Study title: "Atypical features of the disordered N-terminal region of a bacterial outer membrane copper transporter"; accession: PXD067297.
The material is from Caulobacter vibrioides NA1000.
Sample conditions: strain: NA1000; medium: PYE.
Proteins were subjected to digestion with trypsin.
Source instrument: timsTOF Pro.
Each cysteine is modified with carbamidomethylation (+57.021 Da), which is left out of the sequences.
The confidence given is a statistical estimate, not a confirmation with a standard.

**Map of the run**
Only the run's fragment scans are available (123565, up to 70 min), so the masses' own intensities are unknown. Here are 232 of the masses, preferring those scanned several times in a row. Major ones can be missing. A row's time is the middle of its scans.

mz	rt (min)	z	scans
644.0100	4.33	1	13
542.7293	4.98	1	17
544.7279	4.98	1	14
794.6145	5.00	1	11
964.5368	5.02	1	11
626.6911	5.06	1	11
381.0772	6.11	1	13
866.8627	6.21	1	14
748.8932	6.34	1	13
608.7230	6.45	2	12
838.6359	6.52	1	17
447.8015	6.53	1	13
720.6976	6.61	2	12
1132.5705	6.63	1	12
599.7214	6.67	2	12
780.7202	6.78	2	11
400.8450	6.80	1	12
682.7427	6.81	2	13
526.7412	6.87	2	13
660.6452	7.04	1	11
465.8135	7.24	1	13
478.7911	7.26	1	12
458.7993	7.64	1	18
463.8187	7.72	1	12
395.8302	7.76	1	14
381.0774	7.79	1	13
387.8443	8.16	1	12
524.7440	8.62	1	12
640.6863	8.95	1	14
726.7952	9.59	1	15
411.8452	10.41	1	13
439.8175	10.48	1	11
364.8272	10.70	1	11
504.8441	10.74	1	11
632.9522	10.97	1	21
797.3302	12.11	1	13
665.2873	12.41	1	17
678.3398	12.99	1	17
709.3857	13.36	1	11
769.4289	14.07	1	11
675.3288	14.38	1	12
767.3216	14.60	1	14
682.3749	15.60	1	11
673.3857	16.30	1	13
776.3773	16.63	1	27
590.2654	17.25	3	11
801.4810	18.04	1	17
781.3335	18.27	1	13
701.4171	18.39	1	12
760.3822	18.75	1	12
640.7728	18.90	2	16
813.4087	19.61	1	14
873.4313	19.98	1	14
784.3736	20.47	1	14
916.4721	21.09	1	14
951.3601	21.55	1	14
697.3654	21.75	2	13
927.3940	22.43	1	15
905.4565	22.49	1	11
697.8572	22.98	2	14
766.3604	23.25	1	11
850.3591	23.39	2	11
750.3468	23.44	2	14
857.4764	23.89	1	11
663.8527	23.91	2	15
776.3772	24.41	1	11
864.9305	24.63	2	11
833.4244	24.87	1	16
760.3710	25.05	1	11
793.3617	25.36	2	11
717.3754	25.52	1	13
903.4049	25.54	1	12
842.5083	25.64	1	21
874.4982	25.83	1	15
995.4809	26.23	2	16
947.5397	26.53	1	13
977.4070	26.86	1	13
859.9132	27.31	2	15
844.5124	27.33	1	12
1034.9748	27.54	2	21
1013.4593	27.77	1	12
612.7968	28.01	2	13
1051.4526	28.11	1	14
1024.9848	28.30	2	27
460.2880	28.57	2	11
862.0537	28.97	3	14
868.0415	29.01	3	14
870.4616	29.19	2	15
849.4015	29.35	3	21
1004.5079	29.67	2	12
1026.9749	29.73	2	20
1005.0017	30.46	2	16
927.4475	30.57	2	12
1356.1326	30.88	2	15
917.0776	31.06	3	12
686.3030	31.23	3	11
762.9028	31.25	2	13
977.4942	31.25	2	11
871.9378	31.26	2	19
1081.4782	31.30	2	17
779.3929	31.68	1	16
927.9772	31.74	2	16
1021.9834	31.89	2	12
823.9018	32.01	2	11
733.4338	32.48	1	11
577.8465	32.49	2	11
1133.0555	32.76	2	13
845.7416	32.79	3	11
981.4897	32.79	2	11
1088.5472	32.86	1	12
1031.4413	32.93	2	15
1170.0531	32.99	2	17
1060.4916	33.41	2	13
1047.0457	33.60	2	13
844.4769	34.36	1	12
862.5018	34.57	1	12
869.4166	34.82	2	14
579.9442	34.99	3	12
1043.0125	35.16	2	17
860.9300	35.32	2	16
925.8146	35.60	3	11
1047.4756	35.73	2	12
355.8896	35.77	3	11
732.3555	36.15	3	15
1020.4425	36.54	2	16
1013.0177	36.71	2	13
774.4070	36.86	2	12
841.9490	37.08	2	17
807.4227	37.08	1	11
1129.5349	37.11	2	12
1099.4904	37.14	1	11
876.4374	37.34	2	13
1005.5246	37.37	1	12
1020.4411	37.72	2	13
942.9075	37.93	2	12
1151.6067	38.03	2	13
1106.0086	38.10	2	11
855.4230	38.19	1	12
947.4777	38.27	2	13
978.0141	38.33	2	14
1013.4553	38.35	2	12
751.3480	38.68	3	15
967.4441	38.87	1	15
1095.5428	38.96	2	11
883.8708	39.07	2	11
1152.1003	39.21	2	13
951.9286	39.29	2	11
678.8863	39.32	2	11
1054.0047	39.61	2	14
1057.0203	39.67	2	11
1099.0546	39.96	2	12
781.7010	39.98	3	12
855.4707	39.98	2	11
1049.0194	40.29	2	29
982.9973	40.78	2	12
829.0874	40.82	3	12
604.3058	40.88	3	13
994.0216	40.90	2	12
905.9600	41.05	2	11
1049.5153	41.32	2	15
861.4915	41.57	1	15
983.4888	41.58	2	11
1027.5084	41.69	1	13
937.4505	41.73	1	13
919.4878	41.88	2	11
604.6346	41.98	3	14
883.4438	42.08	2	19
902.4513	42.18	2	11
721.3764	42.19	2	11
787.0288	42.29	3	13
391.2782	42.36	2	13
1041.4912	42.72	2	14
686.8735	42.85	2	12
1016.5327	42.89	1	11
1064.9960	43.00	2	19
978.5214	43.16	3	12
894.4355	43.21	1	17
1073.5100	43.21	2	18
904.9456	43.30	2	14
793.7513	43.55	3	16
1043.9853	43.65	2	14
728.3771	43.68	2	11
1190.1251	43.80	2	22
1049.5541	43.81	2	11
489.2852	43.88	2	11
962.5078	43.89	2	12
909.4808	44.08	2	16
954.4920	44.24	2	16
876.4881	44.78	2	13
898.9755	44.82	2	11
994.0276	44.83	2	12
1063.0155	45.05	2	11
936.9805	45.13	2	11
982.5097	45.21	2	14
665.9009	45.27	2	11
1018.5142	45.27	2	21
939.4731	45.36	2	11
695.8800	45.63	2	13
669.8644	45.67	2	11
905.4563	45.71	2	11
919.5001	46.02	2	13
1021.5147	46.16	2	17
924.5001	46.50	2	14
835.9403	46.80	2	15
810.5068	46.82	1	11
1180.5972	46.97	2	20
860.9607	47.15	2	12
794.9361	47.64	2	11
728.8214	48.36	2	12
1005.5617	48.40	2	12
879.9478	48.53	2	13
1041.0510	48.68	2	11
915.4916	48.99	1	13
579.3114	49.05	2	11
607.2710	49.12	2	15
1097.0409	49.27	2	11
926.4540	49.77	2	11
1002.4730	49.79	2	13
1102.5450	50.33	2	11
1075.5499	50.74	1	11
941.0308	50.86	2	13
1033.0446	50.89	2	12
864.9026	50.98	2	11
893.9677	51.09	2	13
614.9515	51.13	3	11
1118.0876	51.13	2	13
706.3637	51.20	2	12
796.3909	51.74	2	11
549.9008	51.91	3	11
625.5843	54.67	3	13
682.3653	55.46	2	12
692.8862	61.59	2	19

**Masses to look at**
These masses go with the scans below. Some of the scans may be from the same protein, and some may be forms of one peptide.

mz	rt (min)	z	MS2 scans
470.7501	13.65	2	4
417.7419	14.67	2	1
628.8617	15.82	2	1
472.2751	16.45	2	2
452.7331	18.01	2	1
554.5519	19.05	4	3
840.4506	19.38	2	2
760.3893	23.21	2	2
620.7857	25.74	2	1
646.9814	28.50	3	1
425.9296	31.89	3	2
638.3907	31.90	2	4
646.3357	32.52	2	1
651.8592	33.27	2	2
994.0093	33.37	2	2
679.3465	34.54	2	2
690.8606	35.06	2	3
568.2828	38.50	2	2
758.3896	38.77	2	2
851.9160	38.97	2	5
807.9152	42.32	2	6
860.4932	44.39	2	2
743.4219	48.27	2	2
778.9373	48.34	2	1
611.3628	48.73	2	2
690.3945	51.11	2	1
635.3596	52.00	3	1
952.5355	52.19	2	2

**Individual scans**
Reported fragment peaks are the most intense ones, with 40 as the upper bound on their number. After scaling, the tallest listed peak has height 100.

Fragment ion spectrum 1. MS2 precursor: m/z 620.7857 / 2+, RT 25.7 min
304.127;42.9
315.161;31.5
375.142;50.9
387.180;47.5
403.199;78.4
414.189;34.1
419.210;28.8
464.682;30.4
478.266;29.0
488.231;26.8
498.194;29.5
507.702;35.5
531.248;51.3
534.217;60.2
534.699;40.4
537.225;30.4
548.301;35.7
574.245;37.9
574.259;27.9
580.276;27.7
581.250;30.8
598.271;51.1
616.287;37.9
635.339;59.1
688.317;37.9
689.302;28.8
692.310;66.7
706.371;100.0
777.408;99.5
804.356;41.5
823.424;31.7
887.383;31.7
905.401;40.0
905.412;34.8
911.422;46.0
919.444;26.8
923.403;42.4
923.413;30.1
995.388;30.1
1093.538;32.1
Annotation:
304.127 → b3-H2O
403.199 → b4-H2O
419.210 → y4
531.248 → b5-H2O
692.310 → y7
804.356 → b8-H2O
905.401 → b9-H2O
919.444 → y9
923.413 → b9
Match: AYSVQTGDTLGE
Estimated confidence: fairly high, 85%

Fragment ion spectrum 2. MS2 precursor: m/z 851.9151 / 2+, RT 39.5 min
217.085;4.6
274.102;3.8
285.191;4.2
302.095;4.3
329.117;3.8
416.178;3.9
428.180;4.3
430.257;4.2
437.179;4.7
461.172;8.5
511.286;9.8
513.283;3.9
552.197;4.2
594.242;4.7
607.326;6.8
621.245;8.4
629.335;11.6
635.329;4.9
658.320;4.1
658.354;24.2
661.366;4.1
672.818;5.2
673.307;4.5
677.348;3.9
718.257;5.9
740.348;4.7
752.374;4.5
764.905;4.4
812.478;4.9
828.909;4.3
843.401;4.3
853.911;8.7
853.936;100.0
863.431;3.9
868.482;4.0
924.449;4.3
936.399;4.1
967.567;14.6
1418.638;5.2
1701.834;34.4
Annotation:
274.102 → int(DTG)
285.191 → b3
511.286 → b5
621.245 → y6
658.354 → b6
718.257 → y7-H2O
843.401 → parent-NH3++
868.482 → b8
967.567 → b9
1418.638 → y13
Match: GVKPEFPLVDADTGEE
Estimated confidence: fairly high, 85%

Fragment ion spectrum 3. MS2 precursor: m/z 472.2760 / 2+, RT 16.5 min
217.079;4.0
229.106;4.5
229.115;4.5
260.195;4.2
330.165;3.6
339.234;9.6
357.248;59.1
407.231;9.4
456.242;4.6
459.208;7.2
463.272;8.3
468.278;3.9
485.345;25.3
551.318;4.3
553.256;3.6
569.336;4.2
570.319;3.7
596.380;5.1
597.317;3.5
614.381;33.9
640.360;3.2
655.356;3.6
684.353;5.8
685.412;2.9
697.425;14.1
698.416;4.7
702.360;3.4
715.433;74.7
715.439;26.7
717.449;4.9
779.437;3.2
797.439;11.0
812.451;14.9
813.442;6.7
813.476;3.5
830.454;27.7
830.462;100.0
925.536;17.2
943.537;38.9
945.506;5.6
Annotation:
217.079 → int(DT)
229.115 → b2
260.195 → y2
330.165 → b3
357.248 → y3
456.242 → int(TEKP)
459.208 → b4
463.272 → parent-H2O++
468.278 → int(EKPL)
485.345 → y4
596.380 → y5-H2O
614.381 → y5
684.353 → b6
697.425 → y6-H2O
698.416 → y6-NH3
715.433 → y6
779.437 → b7-H2O
797.439 → b7
812.451 → y7-H2O
813.442 → y7-NH3
830.462 → y7
Match: LDTEKPLK
Estimated confidence: high, 99%

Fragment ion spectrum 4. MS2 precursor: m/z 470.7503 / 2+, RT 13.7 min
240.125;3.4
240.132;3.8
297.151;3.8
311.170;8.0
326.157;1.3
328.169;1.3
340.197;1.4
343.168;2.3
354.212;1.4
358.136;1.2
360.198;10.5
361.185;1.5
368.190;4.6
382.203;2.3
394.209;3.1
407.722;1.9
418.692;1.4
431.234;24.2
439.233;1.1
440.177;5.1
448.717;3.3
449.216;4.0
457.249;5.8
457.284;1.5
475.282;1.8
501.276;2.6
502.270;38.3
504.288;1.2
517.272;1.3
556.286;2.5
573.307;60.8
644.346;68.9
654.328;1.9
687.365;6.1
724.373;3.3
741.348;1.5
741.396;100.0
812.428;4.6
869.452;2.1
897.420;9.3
Annotation:
240.132 → int(APA)
297.151 → b4
311.170 → int(APAA)
340.197 → a5
343.168 → y4-NH3
360.198 → y4
368.190 → b5
431.234 → y5
439.233 → b6
502.270 → y6
556.286 → y7-NH3
573.307 → y7
644.346 → y8
724.373 → y9-NH3
741.396 → y9
812.428 → y10
869.452 → y11
Match: AGAPAAAAGGAR
Estimated confidence: high, 99%

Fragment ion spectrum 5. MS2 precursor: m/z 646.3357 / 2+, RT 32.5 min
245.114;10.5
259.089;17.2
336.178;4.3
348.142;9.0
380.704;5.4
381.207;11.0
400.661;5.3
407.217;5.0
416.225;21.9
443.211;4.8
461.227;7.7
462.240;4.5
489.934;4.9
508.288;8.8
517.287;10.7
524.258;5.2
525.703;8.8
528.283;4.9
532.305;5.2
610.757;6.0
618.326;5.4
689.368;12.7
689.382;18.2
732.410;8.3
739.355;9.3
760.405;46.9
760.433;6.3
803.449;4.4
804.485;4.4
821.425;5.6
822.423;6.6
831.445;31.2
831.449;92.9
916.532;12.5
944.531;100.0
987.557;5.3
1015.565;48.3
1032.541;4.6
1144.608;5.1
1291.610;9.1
Annotation:
259.089 → y2-H2O
336.178 → b6-H2O++
348.142 → y3
380.704 → b7++
407.217 → b8-H2O++
416.225 → b8++
443.211 → y4-H2O
461.227 → y4
508.288 → b10++
517.287 → b4
618.326 → b5
689.368 → b6
732.410 → a7
760.405 → b7
803.449 → a8
831.445 → b8
916.532 → a9
944.531 → b9
1015.565 → b10
1144.608 → b11
Match: RFNVTAAALAEE
Estimated confidence: high, 99%

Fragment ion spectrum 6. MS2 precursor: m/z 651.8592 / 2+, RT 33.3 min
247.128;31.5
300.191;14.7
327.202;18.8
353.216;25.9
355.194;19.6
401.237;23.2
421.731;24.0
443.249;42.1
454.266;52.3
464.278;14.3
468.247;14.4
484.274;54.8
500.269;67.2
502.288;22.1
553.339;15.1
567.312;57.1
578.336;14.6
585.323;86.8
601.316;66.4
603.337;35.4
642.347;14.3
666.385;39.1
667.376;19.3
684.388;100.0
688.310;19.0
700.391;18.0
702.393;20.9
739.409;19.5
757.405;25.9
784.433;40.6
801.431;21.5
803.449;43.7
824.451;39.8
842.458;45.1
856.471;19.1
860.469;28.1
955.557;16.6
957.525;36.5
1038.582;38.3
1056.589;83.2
Annotation:
247.128 → y2
300.191 → b3
353.216 → int(GPVV)
355.194 → int(VTGP)
401.237 → b4
443.249 → y4
484.274 → b5-H2O
500.269 → y5
502.288 → b5
585.323 → b6-H2O
601.316 → y6
603.337 → b6
684.388 → b7-H2O
700.391 → y7
702.393 → b7
801.431 → y8
803.449 → b8
842.458 → b9-H2O
860.469 → b9
957.525 → b10
1038.582 → b11-H2O
1056.589 → b11
Match: TVVTTTVTGPVVE
Estimated confidence: high, 99%

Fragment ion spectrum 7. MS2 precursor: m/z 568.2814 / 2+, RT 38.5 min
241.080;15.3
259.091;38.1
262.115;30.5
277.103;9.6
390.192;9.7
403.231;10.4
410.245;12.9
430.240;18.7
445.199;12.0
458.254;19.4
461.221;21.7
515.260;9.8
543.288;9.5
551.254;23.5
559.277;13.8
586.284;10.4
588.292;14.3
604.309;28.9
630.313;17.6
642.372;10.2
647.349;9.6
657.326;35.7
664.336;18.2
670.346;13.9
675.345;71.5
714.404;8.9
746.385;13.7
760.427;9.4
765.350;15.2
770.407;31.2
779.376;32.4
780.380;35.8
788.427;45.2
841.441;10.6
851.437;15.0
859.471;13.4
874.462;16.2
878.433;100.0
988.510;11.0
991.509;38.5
Relative to scan 5, this peptide measures about 156.11 Da lighter. The peaks in common include that scan's y4. Moved by the same mass: that scan's b7 to 604.309 (b6 here), b8 to 675.345 (b7 here), b9 to 788.427 (b8 here), b10 to 859.471 (b9 here), b11 to 988.510 (b10 here).
Annotation:
259.091 → y2-H2O
262.115 → b2
277.103 → y2
461.221 → y4
515.260 → b5-H2O
559.277 → parent-H2O++
604.309 → b6
647.349 → a7
657.326 → b7-H2O
675.345 → b7
770.407 → b8-H2O
788.427 → b8
859.471 → b9
874.462 → y9
988.510 → b10
Match: FNVTAAALAEE
Estimated confidence: high, 99%

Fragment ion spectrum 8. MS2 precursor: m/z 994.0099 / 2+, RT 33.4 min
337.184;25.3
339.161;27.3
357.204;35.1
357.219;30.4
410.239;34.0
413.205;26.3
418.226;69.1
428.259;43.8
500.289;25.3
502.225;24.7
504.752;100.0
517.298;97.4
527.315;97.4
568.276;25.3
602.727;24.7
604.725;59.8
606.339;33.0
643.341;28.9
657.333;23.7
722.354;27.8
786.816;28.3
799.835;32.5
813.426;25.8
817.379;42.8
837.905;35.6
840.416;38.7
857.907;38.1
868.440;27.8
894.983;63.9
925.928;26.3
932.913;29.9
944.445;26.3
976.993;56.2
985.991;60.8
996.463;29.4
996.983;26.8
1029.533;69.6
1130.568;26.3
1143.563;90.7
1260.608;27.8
Annotation:
357.219 → b4
410.239 → b5-H2O
418.226 → y4
517.298 → y5
527.315 → b6
722.354 → y14-NH3++
840.416 → b9-NH3
857.907 → y17-NH3++
1029.533 → y10
1130.568 → y11
1143.563 → b12
Match: GVVTAVDNTTGQPMVVVDGK
Estimated confidence: fairly high, 90%

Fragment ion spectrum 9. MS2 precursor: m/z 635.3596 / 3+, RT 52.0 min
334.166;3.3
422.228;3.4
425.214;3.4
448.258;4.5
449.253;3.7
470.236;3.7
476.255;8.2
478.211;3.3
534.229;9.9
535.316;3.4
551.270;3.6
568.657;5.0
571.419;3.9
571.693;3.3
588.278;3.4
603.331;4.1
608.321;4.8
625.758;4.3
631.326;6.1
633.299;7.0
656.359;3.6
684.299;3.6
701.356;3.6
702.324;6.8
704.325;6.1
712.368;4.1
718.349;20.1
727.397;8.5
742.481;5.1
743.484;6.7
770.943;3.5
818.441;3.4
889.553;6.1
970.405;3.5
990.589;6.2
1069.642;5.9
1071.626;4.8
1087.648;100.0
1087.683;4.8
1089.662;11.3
Annotation:
448.258 → a5
476.255 → b5
535.316 → y10-H2O++
571.419 → y5
718.349 → b7
742.481 → y7
889.553 → y8
990.589 → y9
1069.642 → y10-H2O
1087.648 → y10
Match: IAYAGNQVPTFGNLVLVK
Estimated confidence: fairly high, 90%

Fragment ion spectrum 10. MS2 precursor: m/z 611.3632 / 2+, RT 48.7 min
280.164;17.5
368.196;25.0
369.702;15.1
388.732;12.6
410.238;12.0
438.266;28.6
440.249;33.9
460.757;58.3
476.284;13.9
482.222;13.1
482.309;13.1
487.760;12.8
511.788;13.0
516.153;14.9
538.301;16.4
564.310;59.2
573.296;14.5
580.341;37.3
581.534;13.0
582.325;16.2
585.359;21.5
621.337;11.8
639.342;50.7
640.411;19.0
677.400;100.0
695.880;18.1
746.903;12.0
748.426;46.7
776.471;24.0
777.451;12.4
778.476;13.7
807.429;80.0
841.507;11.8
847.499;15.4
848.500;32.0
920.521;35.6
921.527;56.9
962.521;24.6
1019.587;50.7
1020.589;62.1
Annotation:
440.249 → b5
564.310 → b7-H2O
582.325 → b7
621.337 → b8-H2O
639.342 → b8
640.411 → y7
807.429 → b10
920.521 → b11
1019.587 → b12
1020.589 → b12 iso1
Match: TAAPVAAGPALVLA
Estimated confidence: fairly high, 90%

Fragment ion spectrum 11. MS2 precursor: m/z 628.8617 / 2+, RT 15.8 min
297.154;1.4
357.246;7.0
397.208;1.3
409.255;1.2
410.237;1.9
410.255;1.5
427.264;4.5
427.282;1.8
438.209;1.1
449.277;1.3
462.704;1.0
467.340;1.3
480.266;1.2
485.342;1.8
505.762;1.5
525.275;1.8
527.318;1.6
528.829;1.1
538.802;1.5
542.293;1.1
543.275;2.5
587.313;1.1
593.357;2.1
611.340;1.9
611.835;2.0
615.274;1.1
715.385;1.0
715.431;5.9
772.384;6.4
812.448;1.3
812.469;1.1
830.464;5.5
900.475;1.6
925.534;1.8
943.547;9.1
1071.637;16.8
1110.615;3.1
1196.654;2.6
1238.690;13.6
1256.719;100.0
Relative to scan 3, this peptide measures about 313.17 Da heavier. The peaks in common include scan 3's y3, y4, y6 and y7. Moved by the same mass: scan 3's b2 to 542.293 (b5 here), b4 to 772.384 (b7 here), b7 to 1110.615 (b10 here).
Annotation:
297.154 → b3-NH3
357.246 → y3
409.255 → b4-H2O
410.237 → b4-NH3
427.264 → b4
485.342 → y4
525.275 → b5-NH3
527.318 → y9-H2O++
542.293 → b5
715.431 → y6
772.384 → b7
812.448 → y7-H2O
830.464 → y7
900.475 → b8
925.534 → y8-H2O
943.547 → y8
1071.637 → y9
1110.615 → b10
1256.719 → parent
Match: ANKLDTEKPLK
Estimated confidence: high, 99%

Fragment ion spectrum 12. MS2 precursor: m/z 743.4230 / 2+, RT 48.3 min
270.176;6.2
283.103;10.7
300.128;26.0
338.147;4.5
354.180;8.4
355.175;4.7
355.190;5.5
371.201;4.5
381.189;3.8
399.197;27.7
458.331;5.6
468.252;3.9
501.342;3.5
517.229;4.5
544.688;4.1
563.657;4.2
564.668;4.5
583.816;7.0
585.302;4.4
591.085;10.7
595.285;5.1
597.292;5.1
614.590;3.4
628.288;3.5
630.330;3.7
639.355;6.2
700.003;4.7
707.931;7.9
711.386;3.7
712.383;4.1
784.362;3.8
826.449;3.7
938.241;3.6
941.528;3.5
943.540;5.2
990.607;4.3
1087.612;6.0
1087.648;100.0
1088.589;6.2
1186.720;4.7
Relative to scan 9, this peptide measures about 418.23 Da lighter. Shared peaks include that scan's y9 and y10. Moved by the same mass: that scan's b7 to 300.128 (b3 here).
Annotation:
283.103 → b3-NH3
300.128 → b3
371.201 → a4
381.189 → b4-H2O
399.197 → b4
458.331 → y4
597.292 → b6
784.362 → b8-NH3
990.607 → y9
1087.648 → y10
1186.720 → y11
Match: GNQVPTFGNLVLVK
Estimated confidence: fairly high, 90%

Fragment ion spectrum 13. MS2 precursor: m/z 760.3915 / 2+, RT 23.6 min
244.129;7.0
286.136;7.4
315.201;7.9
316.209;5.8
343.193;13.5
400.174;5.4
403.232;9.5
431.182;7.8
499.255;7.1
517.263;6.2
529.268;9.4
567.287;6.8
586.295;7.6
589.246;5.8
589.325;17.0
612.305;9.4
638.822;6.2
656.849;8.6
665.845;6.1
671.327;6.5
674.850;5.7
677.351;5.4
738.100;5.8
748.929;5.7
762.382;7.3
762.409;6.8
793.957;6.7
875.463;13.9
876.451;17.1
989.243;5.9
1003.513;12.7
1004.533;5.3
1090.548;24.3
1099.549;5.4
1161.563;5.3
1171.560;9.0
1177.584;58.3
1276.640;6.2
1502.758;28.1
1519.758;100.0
Annotation:
244.129 → b3
315.201 → a4
343.193 → b4
403.232 → y3
499.255 → b6-H2O
517.263 → b6
589.325 → y5
638.822 → y12++
665.845 → y13-NH3++
875.463 → y8
1003.513 → y9
1090.548 → y10
1099.549 → b12-H2O
1177.584 → y11
1276.640 → y12
1519.758 → parent
Match: ATAVSSQNTASVLDR
Estimated confidence: high, 99%

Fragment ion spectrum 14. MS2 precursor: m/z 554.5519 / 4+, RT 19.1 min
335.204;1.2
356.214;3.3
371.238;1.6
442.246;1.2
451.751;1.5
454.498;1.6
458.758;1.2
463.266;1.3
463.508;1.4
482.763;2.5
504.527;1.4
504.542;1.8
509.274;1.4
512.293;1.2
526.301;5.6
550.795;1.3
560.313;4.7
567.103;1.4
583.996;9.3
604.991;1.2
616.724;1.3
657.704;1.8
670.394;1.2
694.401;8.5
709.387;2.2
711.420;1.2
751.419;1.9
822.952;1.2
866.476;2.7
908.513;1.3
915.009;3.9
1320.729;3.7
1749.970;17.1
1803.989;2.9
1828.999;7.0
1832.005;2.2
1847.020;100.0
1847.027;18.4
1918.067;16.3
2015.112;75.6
Annotation:
356.214 → y6++
371.238 → y3
526.301 → y10++
560.313 → y16+++
583.996 → y17+++
694.401 → y6-NH3
711.420 → y6
866.476 → y8-NH3
915.009 → y18-H2O++
1320.729 → y13
1749.970 → y17
1828.999 → y18-H2O
1847.027 → y18
1918.067 → y19
2015.112 → y20
Match: AEPAPATTRPATPAATPSRPVR
Estimated confidence: fairly high, 90%

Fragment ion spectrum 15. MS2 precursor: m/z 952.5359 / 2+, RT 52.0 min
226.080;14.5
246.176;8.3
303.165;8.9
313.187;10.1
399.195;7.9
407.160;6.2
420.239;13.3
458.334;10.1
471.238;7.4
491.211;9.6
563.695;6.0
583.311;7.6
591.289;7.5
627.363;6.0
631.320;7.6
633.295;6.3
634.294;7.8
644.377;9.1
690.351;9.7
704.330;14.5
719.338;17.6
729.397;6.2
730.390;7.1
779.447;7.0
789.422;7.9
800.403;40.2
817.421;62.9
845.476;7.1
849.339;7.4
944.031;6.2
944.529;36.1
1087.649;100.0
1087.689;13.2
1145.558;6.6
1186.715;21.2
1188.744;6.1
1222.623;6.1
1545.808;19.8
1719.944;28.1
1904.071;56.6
Compared with scan 12, this peptide measures about 418.23 Da heavier. Shared peaks include that scan's y4, y10 and y11. Shifted by that mass: scan 12's b4 to 817.421 (b8 here).
Annotation:
458.334 → y4
789.422 → a8
817.421 → b8
944.031 → parent-NH3++
1087.649 → y10
1145.558 → b11-NH3
1186.715 → y11
1545.808 → b15
1719.944 → y16
1904.071 → parent
Match: IAYAGNQVPTFGNLVLVK
Estimated confidence: fairly high, 90%

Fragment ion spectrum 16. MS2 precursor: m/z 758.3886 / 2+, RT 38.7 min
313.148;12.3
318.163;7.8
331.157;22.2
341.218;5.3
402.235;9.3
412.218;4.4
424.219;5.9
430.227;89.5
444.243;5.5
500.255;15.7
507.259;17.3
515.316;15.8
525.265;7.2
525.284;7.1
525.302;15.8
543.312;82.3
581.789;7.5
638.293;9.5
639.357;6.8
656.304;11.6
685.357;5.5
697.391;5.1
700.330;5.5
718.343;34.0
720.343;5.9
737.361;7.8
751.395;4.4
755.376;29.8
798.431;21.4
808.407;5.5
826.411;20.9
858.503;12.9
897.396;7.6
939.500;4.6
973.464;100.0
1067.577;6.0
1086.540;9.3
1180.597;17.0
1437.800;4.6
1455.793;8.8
Annotation:
313.148 → b3-H2O
318.163 → y3
331.157 → b3
341.218 → int(QVI)
402.235 → a4
412.218 → b4-H2O
424.219 → int(PGTPA)
430.227 → b4
500.255 → int(PATMV)
515.316 → a5
525.265 → int(PGTPAT)
525.302 → b5-H2O
543.312 → b5
697.391 → b7
700.330 → y7-H2O
718.343 → y7
798.431 → b8
973.464 → y10
1067.577 → b11
1086.540 → y11
1180.597 → b12-H2O
Match: TTQVIPGTPATMVAE
Estimated confidence: high, 99%

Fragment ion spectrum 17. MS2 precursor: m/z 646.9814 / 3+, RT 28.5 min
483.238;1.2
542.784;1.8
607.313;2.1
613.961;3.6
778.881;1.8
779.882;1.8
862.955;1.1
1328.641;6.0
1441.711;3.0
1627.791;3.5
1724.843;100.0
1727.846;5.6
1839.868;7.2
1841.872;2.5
Annotation:
607.313 → y10++
613.961 → y16+++
778.881 → y13++
1328.641 → y11
1627.791 → y14
1724.843 → y15
1839.868 → y16
Match: VDPADIDETPLRDETPR
Estimated confidence: high, 99%

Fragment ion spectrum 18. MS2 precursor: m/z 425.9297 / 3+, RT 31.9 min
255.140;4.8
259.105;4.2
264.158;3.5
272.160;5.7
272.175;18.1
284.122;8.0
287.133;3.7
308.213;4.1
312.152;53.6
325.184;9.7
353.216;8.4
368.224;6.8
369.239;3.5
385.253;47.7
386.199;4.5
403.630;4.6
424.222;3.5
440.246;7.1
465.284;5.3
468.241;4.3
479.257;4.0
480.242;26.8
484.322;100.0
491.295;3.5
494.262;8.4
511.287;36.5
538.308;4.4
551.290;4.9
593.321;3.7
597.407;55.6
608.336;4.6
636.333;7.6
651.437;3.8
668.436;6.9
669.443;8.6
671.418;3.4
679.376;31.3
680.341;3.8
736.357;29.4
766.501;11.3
Annotation:
272.175 → y2
284.122 → int(DPA)
312.152 → int(PVD)
368.224 → y3-NH3
385.253 → y3
440.246 → int(KPVD)
480.242 → int(PVDPA)
484.322 → y4
494.262 → b5-NH3
511.287 → b5
597.407 → y5
608.336 → b6
668.436 → y6
679.376 → b7
Match: AKPVDPALVLPR
Estimated confidence: high, 99%

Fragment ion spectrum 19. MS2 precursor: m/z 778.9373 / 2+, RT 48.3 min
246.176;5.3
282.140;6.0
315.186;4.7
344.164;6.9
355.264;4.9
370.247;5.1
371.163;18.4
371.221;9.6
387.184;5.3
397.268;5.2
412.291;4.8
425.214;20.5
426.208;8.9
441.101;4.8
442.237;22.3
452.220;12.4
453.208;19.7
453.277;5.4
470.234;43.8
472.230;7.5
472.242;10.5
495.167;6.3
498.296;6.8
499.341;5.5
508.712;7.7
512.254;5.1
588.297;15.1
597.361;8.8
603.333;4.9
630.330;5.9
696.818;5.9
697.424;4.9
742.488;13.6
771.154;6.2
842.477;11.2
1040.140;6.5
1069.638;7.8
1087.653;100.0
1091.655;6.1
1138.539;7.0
Relative to scan 12, the neutral mass is about 71.03 Da heavier. Recurring here: scan 12's y10. Moved by the same mass: that scan's b3 to 371.163 (b4 here), b4 to 470.234 (b5 here).
Annotation:
246.176 → y2
371.163 → b4
442.237 → a5
452.220 → b5-H2O
453.208 → b5-NH3
470.234 → b5
742.488 → y7
1069.638 → y10-H2O
1087.653 → y10
Match: AGNQVPTFGNLVLVK
Estimated confidence: medium, 80%

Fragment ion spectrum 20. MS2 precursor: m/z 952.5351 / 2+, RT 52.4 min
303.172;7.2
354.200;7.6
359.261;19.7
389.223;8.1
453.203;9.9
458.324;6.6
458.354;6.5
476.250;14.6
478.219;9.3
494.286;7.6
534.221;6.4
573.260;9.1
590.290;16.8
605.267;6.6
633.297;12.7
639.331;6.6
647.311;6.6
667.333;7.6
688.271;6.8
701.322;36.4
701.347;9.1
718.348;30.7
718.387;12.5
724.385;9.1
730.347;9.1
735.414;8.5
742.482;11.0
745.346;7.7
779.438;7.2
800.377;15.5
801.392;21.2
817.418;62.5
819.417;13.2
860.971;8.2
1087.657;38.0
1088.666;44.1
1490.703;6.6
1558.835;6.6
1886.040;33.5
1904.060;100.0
The same neutral mass as scan 9, in a different charge state and at about the same time. The peaks in common include that scan's b5, b7, y7 and y10.
Annotation:
359.261 → y3
476.250 → b5
573.260 → b6-NH3
590.290 → b6
701.322 → b7-NH3
718.348 → b7
742.482 → y7
817.418 → b8
1087.657 → y10
1088.666 → y10 iso1
1904.060 → parent
Match: IAYAGNQVPTFGNLVLVK
Estimated confidence: fairly high, 90%

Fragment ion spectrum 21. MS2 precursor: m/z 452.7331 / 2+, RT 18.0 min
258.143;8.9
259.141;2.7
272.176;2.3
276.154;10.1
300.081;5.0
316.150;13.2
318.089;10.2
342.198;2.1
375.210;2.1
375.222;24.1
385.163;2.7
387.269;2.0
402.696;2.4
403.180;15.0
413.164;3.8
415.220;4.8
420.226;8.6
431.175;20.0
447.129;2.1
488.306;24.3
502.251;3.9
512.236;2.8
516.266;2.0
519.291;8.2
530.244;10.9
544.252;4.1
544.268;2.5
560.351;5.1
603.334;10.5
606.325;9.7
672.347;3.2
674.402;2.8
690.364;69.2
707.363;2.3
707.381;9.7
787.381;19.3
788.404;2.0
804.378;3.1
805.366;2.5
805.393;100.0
Annotation:
258.143 → y2-H2O
276.154 → y2
316.150 → int(SDI)
375.222 → y3
415.220 → int(SDIV)
431.175 → int(DSDI)
488.306 → y4
502.251 → a5
512.236 → b5-H2O
530.244 → b5
603.334 → y5
672.347 → y6-H2O
690.364 → y6
787.381 → y7-H2O
805.393 → y7
Match: VDSDIVEK
Estimated confidence: high, 99%

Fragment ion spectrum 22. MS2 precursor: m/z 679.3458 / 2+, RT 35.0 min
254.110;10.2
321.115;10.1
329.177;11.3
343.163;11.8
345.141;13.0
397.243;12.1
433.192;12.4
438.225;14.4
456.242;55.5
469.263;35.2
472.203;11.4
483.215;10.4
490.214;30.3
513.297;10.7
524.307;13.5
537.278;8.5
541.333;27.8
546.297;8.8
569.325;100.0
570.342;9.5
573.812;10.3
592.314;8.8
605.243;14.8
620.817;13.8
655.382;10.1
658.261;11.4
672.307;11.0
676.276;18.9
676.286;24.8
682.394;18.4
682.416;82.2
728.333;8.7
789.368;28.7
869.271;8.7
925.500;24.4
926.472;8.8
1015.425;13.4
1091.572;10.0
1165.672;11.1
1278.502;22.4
Annotation:
343.163 → int(VAGD)
433.192 → y4
456.242 → b5
472.203 → y5-H2O
490.214 → y5
541.333 → a6
569.325 → b6
605.243 → y6
658.261 → y7-H2O
676.276 → y7
682.416 → b7
789.368 → y8
925.500 → b10
1091.572 → b12-H2O
Match: IVAGDIIADGPSTE
Estimated confidence: fairly high, 90%

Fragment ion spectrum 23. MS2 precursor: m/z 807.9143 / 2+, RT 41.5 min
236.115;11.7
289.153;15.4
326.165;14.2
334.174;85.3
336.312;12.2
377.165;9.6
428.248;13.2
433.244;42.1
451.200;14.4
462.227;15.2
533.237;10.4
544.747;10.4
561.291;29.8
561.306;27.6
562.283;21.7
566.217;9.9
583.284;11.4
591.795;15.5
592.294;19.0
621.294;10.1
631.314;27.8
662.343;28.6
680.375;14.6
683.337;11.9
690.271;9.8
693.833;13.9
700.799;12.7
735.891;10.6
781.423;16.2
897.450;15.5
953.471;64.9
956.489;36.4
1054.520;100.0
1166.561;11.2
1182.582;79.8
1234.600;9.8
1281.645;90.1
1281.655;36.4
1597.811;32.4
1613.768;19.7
Annotation:
334.174 → b3
428.248 → int(VVQT)
433.244 → b4
451.200 → int(TMFA)
561.306 → b5
583.284 → y11-NH3++
591.795 → y11++
592.294 → y11++ iso1
662.343 → b6
680.375 → y6
781.423 → y7
953.471 → y9
1054.520 → y10
1182.582 → y11
1281.655 → y12
Match: AYVVQTGDTMFAIAK
Estimated confidence: fairly high, 90%

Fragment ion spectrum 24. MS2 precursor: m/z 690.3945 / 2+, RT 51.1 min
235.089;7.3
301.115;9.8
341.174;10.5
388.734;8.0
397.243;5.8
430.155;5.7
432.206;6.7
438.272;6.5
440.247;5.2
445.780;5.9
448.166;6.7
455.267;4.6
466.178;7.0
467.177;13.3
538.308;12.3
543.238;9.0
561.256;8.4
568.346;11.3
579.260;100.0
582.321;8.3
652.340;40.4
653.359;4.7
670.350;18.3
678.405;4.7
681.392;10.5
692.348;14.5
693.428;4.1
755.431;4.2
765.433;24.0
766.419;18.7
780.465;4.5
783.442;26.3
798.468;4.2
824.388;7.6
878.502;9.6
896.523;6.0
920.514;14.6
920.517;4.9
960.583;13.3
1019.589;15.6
Against scan 10, this peptide measures about 158.06 Da heavier. Recurring here: scan 10's b5, b7, b11 and b12. Moved by the same mass: that scan's y7 to 798.468 (y9 here).
Annotation:
440.247 → b5
582.321 → b7
681.392 → parent-H2O++
780.465 → y9-H2O
798.468 → y9
920.517 → b11
1019.589 → b12
Match: TAAPVAAGPALVLASA
Estimated confidence: fairly high, 85%

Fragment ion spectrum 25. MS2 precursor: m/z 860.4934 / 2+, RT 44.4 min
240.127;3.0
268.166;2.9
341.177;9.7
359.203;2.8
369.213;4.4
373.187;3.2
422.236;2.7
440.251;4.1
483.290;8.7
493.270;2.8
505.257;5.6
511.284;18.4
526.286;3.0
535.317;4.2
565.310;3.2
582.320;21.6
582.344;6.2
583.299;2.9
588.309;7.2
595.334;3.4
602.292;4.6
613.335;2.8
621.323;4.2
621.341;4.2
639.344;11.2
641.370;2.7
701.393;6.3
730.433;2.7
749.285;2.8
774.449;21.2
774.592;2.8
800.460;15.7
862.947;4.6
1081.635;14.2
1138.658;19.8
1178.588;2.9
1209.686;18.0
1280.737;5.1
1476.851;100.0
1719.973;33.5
Relative to scan 24, the neutral mass is about 340.20 Da heavier. The peaks in common include that scan's b5 and b7. Shifted by that mass: scan 24's y9 to 1138.658 (y12 here).
Annotation:
268.166 → int(APV)
341.177 → b4
359.203 → y3
422.236 → b5-H2O
440.251 → b5
483.290 → a6
493.270 → b6-H2O
511.284 → b6
582.320 → b7
588.309 → y6
621.341 → b8-H2O
639.344 → b8
701.393 → y7
774.449 → y17++
800.460 → y8
1081.635 → y11
1138.658 → y12
1209.686 → y13
1280.737 → y14
1476.851 → y16
1719.973 → parent
Match: TAAPVAAGPALVLASASPR
Estimated confidence: high, 99%

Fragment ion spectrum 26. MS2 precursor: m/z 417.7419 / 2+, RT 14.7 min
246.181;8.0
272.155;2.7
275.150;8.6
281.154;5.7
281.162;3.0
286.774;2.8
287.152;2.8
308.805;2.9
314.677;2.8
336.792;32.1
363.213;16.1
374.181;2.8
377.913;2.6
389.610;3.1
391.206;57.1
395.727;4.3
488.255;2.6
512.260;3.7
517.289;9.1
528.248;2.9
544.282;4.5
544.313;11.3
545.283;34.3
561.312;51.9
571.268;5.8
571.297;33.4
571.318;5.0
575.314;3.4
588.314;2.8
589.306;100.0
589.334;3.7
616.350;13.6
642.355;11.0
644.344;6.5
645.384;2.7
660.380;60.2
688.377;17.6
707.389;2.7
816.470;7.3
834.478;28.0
Annotation:
246.181 → y2
363.213 → a3
374.181 → b3-NH3
391.206 → b3
488.255 → b4
561.312 → a5
571.297 → b5-H2O
589.306 → b5
660.380 → y6-H2O
688.377 → b6
834.478 → parent
Match: RYAPTVK
Estimated confidence: fairly high, 90%

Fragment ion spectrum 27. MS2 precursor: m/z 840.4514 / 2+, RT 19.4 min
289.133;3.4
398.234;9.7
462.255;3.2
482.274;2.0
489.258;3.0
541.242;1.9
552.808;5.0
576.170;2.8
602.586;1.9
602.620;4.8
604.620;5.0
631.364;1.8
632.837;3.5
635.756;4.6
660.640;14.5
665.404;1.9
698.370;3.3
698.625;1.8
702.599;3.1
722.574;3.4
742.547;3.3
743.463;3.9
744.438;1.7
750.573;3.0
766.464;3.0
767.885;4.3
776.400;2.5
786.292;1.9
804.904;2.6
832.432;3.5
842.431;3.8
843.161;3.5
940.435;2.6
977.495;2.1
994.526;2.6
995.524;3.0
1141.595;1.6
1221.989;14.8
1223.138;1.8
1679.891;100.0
Annotation: none
Match: unidentified

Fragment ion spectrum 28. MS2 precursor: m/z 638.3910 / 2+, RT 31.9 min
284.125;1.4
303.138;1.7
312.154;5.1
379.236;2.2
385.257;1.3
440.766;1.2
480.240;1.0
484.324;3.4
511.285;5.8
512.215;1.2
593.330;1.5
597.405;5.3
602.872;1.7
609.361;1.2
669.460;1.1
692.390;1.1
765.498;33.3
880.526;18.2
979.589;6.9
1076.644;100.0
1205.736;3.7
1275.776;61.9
Same neutral mass as scan 18, in a different charge state and at about the same time. The peaks in common include scan 18's b5, y3, y4 and y5.
Annotation:
284.125 → int(DPA)
312.154 → int(PVD)
379.236 → b4-NH3
385.257 → y3
440.766 → y8++
484.324 → y4
511.285 → b5
593.330 → int(PVDPAL)
597.405 → y5
602.872 → y11++
765.498 → y7
880.526 → y8
979.589 → y9
1076.644 → y10
1275.776 → parent
Match: AKPVDPALVLPR
Estimated confidence: high, 99%

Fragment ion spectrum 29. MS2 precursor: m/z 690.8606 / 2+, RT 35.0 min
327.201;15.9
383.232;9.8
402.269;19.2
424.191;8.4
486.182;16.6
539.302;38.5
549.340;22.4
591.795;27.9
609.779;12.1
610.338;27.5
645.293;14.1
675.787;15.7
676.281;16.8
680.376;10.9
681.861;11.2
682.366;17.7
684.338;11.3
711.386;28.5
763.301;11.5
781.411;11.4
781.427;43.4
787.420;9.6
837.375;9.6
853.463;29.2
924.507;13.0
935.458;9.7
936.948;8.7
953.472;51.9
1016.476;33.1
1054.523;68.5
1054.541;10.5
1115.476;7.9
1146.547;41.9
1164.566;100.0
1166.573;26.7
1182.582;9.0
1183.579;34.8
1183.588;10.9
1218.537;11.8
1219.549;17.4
Compared with scan 23, the neutral mass is about 234.11 Da lighter. Shared peaks include that scan's y6, y7, y9, y10, y11 and y11++. Shifted by that mass: scan 23's b5 to 327.201 (b3 here).
Annotation:
327.201 → b3
402.269 → y4
549.340 → y5
591.795 → y11++
680.376 → y6
681.861 → parent-H2O++
682.366 → parent-H2O++ iso1
781.427 → y7
935.458 → y9-H2O
953.472 → y9
1054.523 → y10
1146.547 → b11-NH3
1164.566 → y11-H2O
1182.582 → y11
1183.588 → y11 iso1
Match: VVQTGDTMFAIAK
Estimated confidence: high, 99%

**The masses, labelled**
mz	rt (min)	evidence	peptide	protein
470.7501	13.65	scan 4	AGAPAAAAGGAR	rpsR
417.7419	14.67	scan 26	RYAPTVK	dipM
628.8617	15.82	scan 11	ANKLDTEKPLK	dipM
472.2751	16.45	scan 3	LDTEKPLK	dipM
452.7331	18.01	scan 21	VDSDIVEK	rpsE
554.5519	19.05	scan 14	AEPAPATTRPATPAATPSRPVR	dipM
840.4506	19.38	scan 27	unassigned	-
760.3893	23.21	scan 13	ATAVSSQNTASVLDR	flgD
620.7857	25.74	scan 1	AYSVQTGDTLGE	dipM
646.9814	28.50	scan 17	VDPADIDETPLRDETPR	dTTP/UTP pyrophosphatase (A0A0H3CAF3)
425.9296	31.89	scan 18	AKPVDPALVLPR	dipM
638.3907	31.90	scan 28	AKPVDPALVLPR	dipM
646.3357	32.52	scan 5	RFNVTAAALAEE	dipM
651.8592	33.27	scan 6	TVVTTTVTGPVVE	dipM
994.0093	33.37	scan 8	GVVTAVDNTTGQPMVVVDGK	flgD
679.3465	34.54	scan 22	IVAGDIIADGPSTE	rpoB
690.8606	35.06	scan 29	VVQTGDTMFAIAK	dipM
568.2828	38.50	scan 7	FNVTAAALAEE	dipM
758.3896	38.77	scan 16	TTQVIPGTPATMVAE	dipM
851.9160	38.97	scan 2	GVKPEFPLVDADTGEE	rpoB
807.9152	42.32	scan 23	AYVVQTGDTMFAIAK	dipM
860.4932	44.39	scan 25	TAAPVAAGPALVLASASPR	dTTP/UTP pyrophosphatase (A0A0H3CAF3)
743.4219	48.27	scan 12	GNQVPTFGNLVLVK	dipM
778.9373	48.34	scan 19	AGNQVPTFGNLVLVK (uncertain)	dipM, if the peptide is right
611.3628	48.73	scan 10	TAAPVAAGPALVLA	dTTP/UTP pyrophosphatase (A0A0H3CAF3)
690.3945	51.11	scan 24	TAAPVAAGPALVLASA	dTTP/UTP pyrophosphatase (A0A0H3CAF3)
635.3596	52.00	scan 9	IAYAGNQVPTFGNLVLVK	dipM
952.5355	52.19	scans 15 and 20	IAYAGNQVPTFGNLVLVK	dipM

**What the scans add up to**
- Scans 1, 3, 5, 6, 7, 9, 11, 12, 14, 15, 16, 18, 20, 23, 26, 28 and 29: 14 peptides of Cell division protein DipM (dipM, A0A0H3C9Q9). These scans cover residues 103-115, 172-198, 227-263, 322-332, 346-357, 524-541, 589-595 and 598-609 of its 609 residues. Scan 19 may belong here too.
- Scans 2 and 22: 2 peptides of DNA-directed RNA polymerase subunit beta (rpoB, B8GZW7). These scans cover residues 254-269 and 783-796 of its 1356 residues.
- Scans 8 and 13: 2 peptides of Basal-body rod modification protein FlgD (flgD, A0A0H3C6U8). These scans cover residues 2-16 and 193-212 of its 227 residues.
- Scans 10, 17, 24 and 25: 4 peptides of dTTP/UTP pyrophosphatase (CCNA_02427, A0A0H3CAF3). These scans cover residues 5-23 and 38-54 of its 201 residues.